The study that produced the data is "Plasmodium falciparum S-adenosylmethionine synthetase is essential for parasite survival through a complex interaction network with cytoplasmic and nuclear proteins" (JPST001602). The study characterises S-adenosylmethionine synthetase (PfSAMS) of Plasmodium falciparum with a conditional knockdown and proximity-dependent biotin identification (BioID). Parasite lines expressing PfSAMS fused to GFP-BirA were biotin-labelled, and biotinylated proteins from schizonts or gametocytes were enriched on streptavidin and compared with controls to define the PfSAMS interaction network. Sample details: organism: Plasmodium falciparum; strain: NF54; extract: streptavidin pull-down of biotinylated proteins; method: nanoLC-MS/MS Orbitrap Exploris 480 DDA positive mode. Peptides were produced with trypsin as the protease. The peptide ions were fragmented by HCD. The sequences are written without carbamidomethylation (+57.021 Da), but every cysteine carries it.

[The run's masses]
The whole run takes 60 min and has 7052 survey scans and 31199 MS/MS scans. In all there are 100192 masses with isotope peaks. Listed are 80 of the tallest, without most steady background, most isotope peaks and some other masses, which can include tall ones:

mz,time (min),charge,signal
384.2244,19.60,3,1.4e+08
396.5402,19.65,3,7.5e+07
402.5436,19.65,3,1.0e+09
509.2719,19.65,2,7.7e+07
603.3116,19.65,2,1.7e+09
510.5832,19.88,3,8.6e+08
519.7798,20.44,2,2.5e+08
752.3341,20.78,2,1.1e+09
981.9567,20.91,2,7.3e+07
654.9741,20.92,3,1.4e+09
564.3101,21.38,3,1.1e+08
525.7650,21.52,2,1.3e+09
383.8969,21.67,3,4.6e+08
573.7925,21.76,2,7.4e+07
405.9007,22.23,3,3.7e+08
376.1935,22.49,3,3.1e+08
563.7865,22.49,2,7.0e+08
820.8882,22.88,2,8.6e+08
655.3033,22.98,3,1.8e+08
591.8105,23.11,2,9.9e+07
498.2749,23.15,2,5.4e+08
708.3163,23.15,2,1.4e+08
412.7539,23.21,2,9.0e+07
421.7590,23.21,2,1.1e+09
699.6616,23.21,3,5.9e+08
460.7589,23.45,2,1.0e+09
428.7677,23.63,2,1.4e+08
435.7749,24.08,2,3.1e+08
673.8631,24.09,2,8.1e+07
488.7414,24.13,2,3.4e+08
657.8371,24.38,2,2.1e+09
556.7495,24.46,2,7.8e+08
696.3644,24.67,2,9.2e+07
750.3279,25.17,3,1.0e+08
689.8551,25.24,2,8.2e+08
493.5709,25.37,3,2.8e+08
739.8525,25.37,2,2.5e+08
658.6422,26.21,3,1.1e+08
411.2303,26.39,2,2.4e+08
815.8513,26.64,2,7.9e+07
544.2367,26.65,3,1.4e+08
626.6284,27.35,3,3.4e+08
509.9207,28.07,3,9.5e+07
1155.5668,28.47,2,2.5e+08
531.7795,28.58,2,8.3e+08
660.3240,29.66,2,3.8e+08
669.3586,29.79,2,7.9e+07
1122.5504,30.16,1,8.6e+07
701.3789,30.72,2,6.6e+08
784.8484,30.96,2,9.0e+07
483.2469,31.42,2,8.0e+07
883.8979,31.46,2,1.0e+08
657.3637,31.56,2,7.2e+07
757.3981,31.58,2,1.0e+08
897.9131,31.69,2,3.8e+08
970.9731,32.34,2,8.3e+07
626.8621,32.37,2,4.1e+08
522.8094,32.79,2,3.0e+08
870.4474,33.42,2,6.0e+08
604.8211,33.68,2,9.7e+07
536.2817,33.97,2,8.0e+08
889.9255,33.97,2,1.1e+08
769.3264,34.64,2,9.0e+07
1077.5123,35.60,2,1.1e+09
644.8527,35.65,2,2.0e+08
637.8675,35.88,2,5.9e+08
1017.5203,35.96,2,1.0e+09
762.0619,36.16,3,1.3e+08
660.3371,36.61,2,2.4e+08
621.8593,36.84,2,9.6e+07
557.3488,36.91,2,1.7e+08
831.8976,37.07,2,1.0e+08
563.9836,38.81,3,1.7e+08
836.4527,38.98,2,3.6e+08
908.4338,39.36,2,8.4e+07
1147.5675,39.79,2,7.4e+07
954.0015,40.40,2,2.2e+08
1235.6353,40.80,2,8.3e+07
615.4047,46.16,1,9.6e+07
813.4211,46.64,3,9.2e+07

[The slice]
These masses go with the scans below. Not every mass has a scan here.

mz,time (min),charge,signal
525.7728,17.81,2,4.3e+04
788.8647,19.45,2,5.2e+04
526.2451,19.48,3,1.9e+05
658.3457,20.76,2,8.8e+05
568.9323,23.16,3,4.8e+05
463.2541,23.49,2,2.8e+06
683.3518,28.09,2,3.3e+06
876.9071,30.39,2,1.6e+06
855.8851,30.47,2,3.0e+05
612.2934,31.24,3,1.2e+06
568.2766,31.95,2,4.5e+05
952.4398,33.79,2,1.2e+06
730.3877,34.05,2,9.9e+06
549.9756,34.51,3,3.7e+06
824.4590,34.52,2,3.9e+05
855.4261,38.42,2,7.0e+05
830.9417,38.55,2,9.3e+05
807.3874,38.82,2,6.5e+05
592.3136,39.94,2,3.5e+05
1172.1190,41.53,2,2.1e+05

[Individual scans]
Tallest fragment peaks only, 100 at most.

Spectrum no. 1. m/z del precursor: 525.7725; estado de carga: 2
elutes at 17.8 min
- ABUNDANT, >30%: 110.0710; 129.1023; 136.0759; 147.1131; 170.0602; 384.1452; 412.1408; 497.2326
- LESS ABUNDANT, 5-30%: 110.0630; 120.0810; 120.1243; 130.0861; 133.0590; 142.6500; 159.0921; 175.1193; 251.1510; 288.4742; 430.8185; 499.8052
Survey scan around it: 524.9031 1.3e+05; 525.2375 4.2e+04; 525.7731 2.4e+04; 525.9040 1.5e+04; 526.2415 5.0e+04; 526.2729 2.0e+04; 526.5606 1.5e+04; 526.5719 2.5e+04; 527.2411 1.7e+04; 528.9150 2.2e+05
Peak annotations: no assignments
Interpretation: unassigned

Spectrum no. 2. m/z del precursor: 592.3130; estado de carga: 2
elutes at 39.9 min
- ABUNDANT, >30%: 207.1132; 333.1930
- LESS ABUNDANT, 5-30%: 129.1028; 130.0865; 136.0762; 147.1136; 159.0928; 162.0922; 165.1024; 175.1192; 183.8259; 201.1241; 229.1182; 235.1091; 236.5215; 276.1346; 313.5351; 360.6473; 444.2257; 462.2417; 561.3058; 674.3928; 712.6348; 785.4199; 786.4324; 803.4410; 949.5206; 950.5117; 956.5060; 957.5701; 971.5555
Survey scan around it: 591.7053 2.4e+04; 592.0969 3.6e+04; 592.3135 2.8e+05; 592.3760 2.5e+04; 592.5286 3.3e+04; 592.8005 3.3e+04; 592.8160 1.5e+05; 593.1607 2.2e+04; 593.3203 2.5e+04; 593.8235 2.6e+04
Peak annotations: 147.1136 y1; 333.1930 y2; 462.2417 y3; 561.3058 y4; 674.3928 y5; 949.5206 y7; 235.1091 b2; 129.1028 y1-H2O; 130.0865 y1-NH3; 444.2257 y3-H2O; 785.4199 y6-NH3; 207.1132 a2; 201.1241 internal VE-CO; 229.1182 internal VE; 276.1346 internal FQ; 159.0928 W immonium
Interpretation: SFFQLVEWK
Certainty: 99%

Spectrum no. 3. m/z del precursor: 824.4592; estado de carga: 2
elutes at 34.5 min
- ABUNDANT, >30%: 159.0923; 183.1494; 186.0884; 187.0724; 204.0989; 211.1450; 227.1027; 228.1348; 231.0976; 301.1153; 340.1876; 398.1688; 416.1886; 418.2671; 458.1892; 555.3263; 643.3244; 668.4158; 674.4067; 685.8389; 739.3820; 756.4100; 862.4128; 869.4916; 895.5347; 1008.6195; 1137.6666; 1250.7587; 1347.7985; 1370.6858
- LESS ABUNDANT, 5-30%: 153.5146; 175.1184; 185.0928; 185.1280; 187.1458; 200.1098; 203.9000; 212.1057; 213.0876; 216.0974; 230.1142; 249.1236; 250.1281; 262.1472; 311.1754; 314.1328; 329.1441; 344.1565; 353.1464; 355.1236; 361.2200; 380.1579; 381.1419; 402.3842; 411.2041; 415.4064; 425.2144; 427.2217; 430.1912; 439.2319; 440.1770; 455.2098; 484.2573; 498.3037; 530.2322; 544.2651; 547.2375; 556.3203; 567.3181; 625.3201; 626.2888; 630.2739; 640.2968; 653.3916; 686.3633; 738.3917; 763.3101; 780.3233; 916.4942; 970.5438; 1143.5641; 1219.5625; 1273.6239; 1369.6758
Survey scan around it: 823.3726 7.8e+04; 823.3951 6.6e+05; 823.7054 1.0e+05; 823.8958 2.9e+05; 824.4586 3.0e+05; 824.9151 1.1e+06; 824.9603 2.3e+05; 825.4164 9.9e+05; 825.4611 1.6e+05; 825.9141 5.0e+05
Peak annotations: 418.2671 y4; 555.3263 y5; 668.4158 y6; 895.5347 y8; 1008.6195 y9; 1137.6666 y10; 1250.7587 y11; 1347.7985 y12; 674.4067 y12++; 186.0884 b2; 301.1153 b3; 398.1688 b4; 640.2968 b6; 380.1579 b4-H2O; 381.1419 b4-NH3; 340.1876 internal PLE; 567.3181 internal PLEIN
Interpretation: ANDPLEINLIHSALK
Certainty: 99%

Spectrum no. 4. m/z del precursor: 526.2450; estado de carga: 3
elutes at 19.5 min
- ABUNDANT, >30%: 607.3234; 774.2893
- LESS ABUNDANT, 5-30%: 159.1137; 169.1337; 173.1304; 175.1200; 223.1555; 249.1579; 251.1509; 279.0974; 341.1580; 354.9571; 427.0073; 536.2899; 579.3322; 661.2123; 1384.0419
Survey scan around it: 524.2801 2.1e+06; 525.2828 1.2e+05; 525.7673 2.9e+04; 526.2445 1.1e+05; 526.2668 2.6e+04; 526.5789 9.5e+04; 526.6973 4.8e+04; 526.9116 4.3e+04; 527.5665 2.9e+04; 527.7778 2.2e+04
Peak annotations: 341.1580 y3; 774.2893 y7; 251.1509 b2; 536.2899 b5; 607.3234 b6; 223.1555 a2; 579.3322 a6
Interpretation: HIIGDAPVDGCTHAN
Certainty: 90%

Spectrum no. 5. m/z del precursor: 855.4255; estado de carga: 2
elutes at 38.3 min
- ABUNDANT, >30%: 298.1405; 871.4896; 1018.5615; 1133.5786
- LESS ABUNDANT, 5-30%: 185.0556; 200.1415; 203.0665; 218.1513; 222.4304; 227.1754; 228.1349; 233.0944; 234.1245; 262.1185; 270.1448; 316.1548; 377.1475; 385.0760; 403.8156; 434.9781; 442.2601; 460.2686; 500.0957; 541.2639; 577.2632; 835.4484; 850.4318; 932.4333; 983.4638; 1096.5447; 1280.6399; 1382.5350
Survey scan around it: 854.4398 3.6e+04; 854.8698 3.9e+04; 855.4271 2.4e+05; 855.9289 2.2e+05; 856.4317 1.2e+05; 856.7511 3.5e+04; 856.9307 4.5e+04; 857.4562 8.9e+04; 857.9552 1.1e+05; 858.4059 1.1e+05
Peak annotations: 218.1513 y2; 460.2686 y4; 871.4896 y8; 1018.5615 y9; 1133.5786 y10; 1280.6399 y11; 203.0665 b2; 316.1548 b3; 577.2632 b5; 200.1415 y2-H2O; 442.2601 y4-H2O; 185.0556 b2-H2O; 298.1405 b3-H2O; 228.1349 internal LN; 234.1245 internal NF-CO; 262.1185 internal NF; 377.1475 internal NFD; 541.2639 internal PSNLE
Interpretation: DSLNFDFPSNLEIAK
Certainty: 99%

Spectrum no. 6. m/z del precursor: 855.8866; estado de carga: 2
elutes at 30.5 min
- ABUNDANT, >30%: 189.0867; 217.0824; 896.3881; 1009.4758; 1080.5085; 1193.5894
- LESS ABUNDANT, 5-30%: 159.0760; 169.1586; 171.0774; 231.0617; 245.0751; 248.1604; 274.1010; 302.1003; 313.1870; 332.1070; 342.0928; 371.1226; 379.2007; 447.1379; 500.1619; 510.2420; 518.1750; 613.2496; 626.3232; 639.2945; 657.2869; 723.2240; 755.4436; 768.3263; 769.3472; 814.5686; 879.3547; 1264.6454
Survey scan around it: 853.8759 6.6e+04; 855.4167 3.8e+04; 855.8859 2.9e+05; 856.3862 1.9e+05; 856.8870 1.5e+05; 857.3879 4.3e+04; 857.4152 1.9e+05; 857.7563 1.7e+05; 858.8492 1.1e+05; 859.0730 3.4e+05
Peak annotations: 248.1604 y2; 379.2007 y3; 510.2420 y4; 639.2945 y5; 768.3263 y6; 896.3881 y7; 1009.4758 y8; 1080.5085 y9; 1193.5894 y10; 1264.6454 y11; 217.0824 b2; 332.1070 b3; 447.1379 b4; 518.1750 b5; 879.3547 y7-NH3; 500.1619 b5-H2O; 613.2496 b6-H2O; 189.0867 a2; 231.0617 internal DD; 245.0751 internal ED; 302.1003 internal DDA; 313.1870 internal ALQ
Interpretation: SEDDALALQEEMMTK
Certainty: 99%

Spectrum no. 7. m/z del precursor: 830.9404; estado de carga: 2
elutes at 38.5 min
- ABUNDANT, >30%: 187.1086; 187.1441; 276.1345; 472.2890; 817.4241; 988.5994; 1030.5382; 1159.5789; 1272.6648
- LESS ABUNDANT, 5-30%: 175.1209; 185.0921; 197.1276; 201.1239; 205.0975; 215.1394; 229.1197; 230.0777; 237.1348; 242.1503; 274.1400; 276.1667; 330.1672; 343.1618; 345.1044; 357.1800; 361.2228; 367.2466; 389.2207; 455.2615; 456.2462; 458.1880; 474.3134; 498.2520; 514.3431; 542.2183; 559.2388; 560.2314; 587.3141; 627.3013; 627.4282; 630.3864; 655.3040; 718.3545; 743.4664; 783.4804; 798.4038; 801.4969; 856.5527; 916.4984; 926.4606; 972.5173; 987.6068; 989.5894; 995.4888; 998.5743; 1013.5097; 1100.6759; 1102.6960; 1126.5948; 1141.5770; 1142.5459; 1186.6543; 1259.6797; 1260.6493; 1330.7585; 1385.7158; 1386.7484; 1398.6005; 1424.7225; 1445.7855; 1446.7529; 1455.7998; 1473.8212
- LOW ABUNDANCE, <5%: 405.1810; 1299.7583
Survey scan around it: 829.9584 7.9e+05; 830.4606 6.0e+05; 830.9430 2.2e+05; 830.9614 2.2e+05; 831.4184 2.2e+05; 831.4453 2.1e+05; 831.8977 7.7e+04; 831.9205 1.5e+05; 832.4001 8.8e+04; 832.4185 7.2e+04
Peak annotations: 175.1209 y1; 276.1667 y2; 472.2890 y4; 587.3141 y5; 718.3545 y6; 817.4241 y7; 916.4984 y8; 1030.5382 y9; 1159.5789 y10; 1272.6648 y11; 205.0975 b2; 276.1345 b3; 389.2207 b4; 1385.7158 b13; 455.2615 y4-NH3; 1013.5097 y9-NH3; 1141.5770 y10-H2O; 1142.5459 y10-NH3; 361.2228 a4; 242.1503 internal GAI; 343.1618 internal ENV; 357.1800 internal LEN; 456.2462 internal LENV
Interpretation: FGAILENVVMDPVTR
Certainty: 99%

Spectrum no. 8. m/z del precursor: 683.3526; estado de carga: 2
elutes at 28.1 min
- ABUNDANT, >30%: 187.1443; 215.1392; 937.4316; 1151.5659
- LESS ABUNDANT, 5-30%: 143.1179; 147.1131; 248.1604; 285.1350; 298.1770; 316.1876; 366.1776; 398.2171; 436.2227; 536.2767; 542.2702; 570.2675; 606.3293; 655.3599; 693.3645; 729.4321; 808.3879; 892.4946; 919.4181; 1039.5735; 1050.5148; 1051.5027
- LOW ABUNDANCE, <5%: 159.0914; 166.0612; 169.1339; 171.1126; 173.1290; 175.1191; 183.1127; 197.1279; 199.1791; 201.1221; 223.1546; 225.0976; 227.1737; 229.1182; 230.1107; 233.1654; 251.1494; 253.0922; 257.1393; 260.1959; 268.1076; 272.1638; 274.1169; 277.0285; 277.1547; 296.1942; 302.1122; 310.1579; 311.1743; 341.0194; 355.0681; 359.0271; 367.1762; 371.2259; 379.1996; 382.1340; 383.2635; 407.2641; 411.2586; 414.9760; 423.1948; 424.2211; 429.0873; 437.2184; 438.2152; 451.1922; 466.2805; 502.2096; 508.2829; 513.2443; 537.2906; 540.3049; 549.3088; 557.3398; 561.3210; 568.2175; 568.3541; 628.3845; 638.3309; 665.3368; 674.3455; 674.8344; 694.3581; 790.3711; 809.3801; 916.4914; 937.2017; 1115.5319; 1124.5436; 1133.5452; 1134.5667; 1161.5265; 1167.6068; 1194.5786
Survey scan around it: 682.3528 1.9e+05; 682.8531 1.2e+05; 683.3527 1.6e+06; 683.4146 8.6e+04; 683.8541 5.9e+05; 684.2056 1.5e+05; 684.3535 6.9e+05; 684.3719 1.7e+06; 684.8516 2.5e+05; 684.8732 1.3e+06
Peak annotations: 147.1131 y1; 248.1604 y2; 379.1996 y3; 436.2227 y4; 549.3088 y5; 606.3293 y6; 693.3645 y7; 808.3879 y8; 937.4316 y9; 1050.5148 y10; 1151.5659 y11; 215.1392 b2; 316.1876 b3; 790.3711 y8-H2O; 919.4181 y9-H2O; 1133.5452 y11-H2O; 197.1279 b2-H2O; 298.1770 b3-H2O; 411.2586 b4-H2O; 540.3049 b5-H2O; 187.1443 a2; 674.3455 prec-H2O++; 674.8344 prec-NH3++; 143.1179 internal GI-CO; 171.1126 internal GI
Interpretation: TLTIEDSGIGMTK
Certainty: 99%

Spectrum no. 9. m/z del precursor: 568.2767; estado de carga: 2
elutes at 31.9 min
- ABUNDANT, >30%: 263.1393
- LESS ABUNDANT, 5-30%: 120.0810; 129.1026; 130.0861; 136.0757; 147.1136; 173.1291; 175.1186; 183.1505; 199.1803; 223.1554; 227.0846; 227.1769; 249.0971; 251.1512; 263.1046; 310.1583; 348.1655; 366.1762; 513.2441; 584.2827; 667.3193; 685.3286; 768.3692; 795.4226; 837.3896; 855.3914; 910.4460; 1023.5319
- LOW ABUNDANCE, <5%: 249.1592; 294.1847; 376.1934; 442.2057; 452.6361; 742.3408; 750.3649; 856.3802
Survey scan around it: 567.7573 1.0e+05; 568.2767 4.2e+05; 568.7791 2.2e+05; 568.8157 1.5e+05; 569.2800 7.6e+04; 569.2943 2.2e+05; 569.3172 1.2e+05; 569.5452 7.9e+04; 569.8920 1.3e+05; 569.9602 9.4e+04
Peak annotations: 263.1393 y2; 251.1512 b2; 366.1762 b3; 513.2441 b4; 584.2827 b5; 685.3286 b6; 348.1655 b3-H2O; 667.3193 b6-H2O; 768.3692 b7-H2O; 855.3914 b8-H2O; 223.1554 a2; 263.1046 internal DF; 120.0810 F immonium
Interpretation: HIDFATTSPF
Certainty: 99%

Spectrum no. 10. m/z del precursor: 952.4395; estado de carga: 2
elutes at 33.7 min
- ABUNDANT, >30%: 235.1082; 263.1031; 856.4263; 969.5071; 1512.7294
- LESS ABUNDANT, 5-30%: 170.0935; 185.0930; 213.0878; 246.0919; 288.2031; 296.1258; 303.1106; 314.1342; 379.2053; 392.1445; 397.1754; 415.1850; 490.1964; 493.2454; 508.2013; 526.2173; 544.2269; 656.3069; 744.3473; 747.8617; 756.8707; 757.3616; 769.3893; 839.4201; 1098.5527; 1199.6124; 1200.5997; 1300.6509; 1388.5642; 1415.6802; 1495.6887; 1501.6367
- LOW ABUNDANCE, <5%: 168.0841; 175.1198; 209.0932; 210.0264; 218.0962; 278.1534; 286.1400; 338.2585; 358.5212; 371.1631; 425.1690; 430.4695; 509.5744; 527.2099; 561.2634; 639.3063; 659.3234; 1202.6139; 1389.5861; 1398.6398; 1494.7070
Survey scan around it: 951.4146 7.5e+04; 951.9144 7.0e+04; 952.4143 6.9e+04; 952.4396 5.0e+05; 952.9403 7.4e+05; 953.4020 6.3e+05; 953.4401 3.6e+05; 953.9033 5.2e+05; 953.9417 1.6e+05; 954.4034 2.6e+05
Peak annotations: 278.1534 y2; 379.2053 y3; 493.2454 y4; 656.3069 y5; 769.3893 y6; 856.4263 y7; 969.5071 y8; 1098.5527 y9; 1199.6124 y10; 1300.6509 y11; 1415.6802 y12; 1512.7294 y13; 756.8707 y13++; 263.1031 b2; 392.1445 b3; 1398.6398 y12-NH3; 1494.7070 y13-H2O; 1495.6887 y13-NH3; 747.8617 y13-H2O++; 235.1082 a2; 185.0930 internal PD-CO; 213.0878 internal PD; 296.1258 internal PDT-H2O; 314.1342 internal PDT; 415.1850 internal PDTT; 544.2269 internal PDTTE
Interpretation: DFEPDTTEISLYNTMK
Certainty: 99%

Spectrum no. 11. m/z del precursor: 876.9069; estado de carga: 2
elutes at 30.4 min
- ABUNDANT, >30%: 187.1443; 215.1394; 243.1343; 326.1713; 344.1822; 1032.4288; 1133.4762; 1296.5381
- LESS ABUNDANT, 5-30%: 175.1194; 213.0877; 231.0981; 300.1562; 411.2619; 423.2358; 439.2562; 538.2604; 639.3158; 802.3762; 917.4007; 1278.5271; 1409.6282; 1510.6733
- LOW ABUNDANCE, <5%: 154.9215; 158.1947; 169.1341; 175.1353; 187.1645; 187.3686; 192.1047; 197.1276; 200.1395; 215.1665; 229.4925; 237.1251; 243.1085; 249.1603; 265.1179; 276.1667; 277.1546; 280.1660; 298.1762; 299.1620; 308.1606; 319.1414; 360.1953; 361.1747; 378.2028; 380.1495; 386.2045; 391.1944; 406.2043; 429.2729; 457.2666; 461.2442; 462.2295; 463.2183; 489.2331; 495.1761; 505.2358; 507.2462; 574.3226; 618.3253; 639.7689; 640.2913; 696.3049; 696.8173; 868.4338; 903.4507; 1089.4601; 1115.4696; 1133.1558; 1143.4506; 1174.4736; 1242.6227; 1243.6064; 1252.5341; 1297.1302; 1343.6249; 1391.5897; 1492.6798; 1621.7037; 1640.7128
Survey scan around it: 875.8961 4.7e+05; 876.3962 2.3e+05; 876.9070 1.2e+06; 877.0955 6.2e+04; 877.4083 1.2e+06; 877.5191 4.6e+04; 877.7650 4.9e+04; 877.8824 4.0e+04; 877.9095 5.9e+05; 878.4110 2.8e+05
Peak annotations: 175.1194 y1; 276.1667 y2; 423.2358 y3; 538.2604 y4; 639.3158 y5; 802.3762 y6; 917.4007 y7; 1032.4288 y8; 1133.4762 y9; 1296.5381 y10; 1409.6282 y11; 1510.6733 y12; 243.1343 b2; 344.1822 b3; 457.2666 b4; 1115.4696 y9-H2O; 1278.5271 y10-H2O; 639.7689 y10-H2O++; 696.3049 y11-H2O++; 1621.7037 y13-H2O; 326.1713 b3-H2O; 439.2562 b4-H2O; 215.1394 a2; 429.2729 a4; 213.0877 internal ET-H2O; 231.0981 internal ET; 237.1251 internal YT-CO; 249.1603 internal IY-CO; 265.1179 internal YT; 277.1546 internal IY; 360.1953 internal TIY-H2O; 378.2028 internal TIY; 495.1761 internal YTDD; 507.2462 internal ETIY
Interpretation: IETIYTDDYTDFTR
Certainty: 99%

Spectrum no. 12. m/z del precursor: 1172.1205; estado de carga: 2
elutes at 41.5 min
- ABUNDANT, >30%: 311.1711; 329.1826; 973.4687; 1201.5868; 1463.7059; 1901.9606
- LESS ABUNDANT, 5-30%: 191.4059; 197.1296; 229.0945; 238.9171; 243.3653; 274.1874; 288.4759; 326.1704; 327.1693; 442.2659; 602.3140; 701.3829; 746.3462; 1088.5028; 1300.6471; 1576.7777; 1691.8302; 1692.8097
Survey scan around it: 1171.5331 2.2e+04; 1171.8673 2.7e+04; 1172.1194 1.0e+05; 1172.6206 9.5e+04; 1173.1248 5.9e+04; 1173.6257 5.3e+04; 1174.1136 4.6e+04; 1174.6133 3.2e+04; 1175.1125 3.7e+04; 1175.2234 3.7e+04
Peak annotations: 274.1874 y2; 746.3462 y6; 973.4687 y8; 1088.5028 y9; 1201.5868 y10; 1300.6471 y11; 1463.7059 y12; 1576.7777 y13; 1691.8302 y14; 1901.9606 y16; 329.1826 b3; 442.2659 b4; 311.1711 b3-H2O; 326.1704 internal PLD; 602.3140 internal PLDIY; 701.3829 internal PLDIYV
Interpretation: ISQIPLDIYVIDNINENDVR
Certainty: 99%

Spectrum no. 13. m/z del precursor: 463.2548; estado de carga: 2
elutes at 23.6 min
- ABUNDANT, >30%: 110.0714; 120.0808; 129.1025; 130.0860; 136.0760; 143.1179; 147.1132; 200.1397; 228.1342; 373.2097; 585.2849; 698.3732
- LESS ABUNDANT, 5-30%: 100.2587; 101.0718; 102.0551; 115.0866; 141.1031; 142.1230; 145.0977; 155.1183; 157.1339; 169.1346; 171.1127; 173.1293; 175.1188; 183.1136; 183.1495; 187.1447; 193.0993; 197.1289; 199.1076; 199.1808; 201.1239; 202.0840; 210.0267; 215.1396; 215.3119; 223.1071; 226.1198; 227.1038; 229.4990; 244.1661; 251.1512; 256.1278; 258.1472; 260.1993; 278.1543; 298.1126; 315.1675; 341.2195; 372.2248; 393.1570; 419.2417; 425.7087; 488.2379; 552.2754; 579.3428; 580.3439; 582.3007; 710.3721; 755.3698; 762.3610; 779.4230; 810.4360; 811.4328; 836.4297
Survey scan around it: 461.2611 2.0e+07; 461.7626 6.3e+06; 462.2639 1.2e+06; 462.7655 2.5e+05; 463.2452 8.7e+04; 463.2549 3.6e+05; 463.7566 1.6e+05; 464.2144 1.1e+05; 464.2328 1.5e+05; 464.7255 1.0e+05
Peak annotations: 147.1132 y1; 373.2097 y3; 488.2379 y4; 585.2849 y5; 698.3732 y6; 228.1342 b2; 341.2195 b3; 129.1025 y1-H2O; 130.0860 y1-NH3; 258.1472 y2-H2O; 762.3610 b7-NH3; 200.1397 a2; 102.0551 E immonium
Interpretation: NILPDPEK
Certainty: 99%

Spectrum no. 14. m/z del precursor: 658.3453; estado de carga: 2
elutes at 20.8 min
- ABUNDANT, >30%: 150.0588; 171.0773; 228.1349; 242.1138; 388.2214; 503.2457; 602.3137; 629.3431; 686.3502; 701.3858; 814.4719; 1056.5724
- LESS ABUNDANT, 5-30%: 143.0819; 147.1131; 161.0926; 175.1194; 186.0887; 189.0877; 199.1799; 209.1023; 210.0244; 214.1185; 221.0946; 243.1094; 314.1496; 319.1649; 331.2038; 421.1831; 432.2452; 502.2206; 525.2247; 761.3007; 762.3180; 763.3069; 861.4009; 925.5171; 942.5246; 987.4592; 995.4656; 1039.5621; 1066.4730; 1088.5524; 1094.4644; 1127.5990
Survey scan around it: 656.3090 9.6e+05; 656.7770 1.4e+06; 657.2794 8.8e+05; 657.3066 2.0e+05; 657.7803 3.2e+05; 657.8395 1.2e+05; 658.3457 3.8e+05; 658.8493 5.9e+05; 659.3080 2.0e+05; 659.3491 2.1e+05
Peak annotations: 147.1131 y1; 331.2038 y3; 388.2214 y4; 503.2457 y5; 602.3137 y6; 701.3858 y7; 814.4719 y8; 942.5246 y9; 1056.5724 y10; 1127.5990 y11; 189.0877 b2; 502.2206 b5; 925.5171 y9-NH3; 1039.5621 y10-NH3; 171.0773 b2-H2O; 242.1138 b3-H2O; 161.0926 a2; 186.0887 internal AN; 243.1094 internal NQ; 314.1496 internal ANQ
Interpretation: STANQLVVDGPSK
Certainty: 99%

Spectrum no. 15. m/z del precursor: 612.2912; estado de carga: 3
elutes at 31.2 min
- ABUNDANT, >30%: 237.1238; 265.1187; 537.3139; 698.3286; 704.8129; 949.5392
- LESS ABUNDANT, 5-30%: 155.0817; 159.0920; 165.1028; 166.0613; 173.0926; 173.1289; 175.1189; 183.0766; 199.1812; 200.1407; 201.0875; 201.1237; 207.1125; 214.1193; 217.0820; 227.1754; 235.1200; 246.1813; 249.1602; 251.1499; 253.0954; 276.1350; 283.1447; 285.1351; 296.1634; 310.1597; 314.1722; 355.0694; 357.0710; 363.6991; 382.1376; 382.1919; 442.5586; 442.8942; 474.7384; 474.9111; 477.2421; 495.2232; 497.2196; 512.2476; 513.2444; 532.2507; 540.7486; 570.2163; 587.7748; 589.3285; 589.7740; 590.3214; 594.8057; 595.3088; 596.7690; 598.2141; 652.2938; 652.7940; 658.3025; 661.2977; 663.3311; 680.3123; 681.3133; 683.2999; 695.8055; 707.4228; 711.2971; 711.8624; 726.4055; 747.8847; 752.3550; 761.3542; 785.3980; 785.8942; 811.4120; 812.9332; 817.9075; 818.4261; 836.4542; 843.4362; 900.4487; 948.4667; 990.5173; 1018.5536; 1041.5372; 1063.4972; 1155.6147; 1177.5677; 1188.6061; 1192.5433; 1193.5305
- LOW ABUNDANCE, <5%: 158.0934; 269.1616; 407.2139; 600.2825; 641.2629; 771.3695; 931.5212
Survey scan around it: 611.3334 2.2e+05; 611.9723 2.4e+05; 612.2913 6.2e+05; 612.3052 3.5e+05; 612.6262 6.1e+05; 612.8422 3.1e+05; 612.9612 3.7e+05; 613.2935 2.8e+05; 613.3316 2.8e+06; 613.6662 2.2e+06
Peak annotations: 175.1189 y1; 512.2476 y4; 698.3286 y5; 811.4120 y6; 948.4667 y7; 474.7384 y7++; 1063.4972 y8; 532.2507 y8++; 1192.5433 y9; 596.7690 y9++; 661.2977 y10++; 704.8129 y11++; 761.3542 y12++; 201.0875 b2; 314.1722 b3; 158.0934 y1-NH3; 495.2232 y4-NH3; 680.3123 y5-H2O; 587.7748 y9-H2O++; 652.2938 y10-H2O++; 695.8055 y11-H2O++; 752.3550 y12-H2O++; 183.0766 b2-H2O; 296.1634 b3-H2O; 173.0926 a2; 382.1376 internal EDH; 159.0920 W immonium; 652.7940 y10-H2O++ M+1
Interpretation: EALLSEEDHLWSSYR
Certainty: 99%

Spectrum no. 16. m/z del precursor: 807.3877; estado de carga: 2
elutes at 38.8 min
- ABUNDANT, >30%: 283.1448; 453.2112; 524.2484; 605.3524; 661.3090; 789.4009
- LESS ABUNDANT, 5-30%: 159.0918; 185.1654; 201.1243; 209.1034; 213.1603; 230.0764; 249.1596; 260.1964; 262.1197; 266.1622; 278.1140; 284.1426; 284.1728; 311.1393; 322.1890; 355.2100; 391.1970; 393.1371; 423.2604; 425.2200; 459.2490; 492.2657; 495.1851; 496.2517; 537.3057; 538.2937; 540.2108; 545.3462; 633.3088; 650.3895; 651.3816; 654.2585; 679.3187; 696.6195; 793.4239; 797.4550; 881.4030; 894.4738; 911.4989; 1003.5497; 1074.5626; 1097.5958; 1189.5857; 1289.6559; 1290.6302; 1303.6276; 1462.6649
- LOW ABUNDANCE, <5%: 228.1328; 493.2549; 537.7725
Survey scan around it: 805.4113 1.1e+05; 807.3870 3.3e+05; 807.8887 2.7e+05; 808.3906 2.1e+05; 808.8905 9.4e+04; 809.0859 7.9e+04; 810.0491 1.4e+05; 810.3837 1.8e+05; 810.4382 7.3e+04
Peak annotations: 260.1964 y2; 423.2604 y3; 537.3057 y4; 650.3895 y5; 797.4550 y6; 911.4989 y7; 1074.5626 y8; 1189.5857 y9; 1303.6276 y10; 311.1393 b2; 540.2108 b4; 894.4738 y7-NH3; 283.1448 a2; 391.1970 internal INY
Interpretation: YFNDYNFINYLK
Certainty: 99%

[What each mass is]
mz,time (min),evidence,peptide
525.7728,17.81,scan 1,unknown
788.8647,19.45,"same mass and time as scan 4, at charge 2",HIIGDAPVDGCTHAN
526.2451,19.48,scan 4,HIIGDAPVDGCTHAN
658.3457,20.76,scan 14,STANQLVVDGPSK
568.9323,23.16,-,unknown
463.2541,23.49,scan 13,NILPDPEK
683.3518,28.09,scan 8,TLTIEDSGIGMTK
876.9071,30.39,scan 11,IETIYTDDYTDFTR
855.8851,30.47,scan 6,SEDDALALQEEMMTK
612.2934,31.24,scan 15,EALLSEEDHLWSSYR
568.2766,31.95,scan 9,HIDFATTSPF
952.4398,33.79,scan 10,DFEPDTTEISLYNTMK
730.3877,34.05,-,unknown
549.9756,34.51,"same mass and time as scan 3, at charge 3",ANDPLEINLIHSALK
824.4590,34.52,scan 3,ANDPLEINLIHSALK
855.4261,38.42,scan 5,DSLNFDFPSNLEIAK
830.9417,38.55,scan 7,FGAILENVVMDPVTR
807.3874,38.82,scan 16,YFNDYNFINYLK
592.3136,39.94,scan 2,SFFQLVEWK
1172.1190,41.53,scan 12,ISQIPLDIYVIDNINENDVR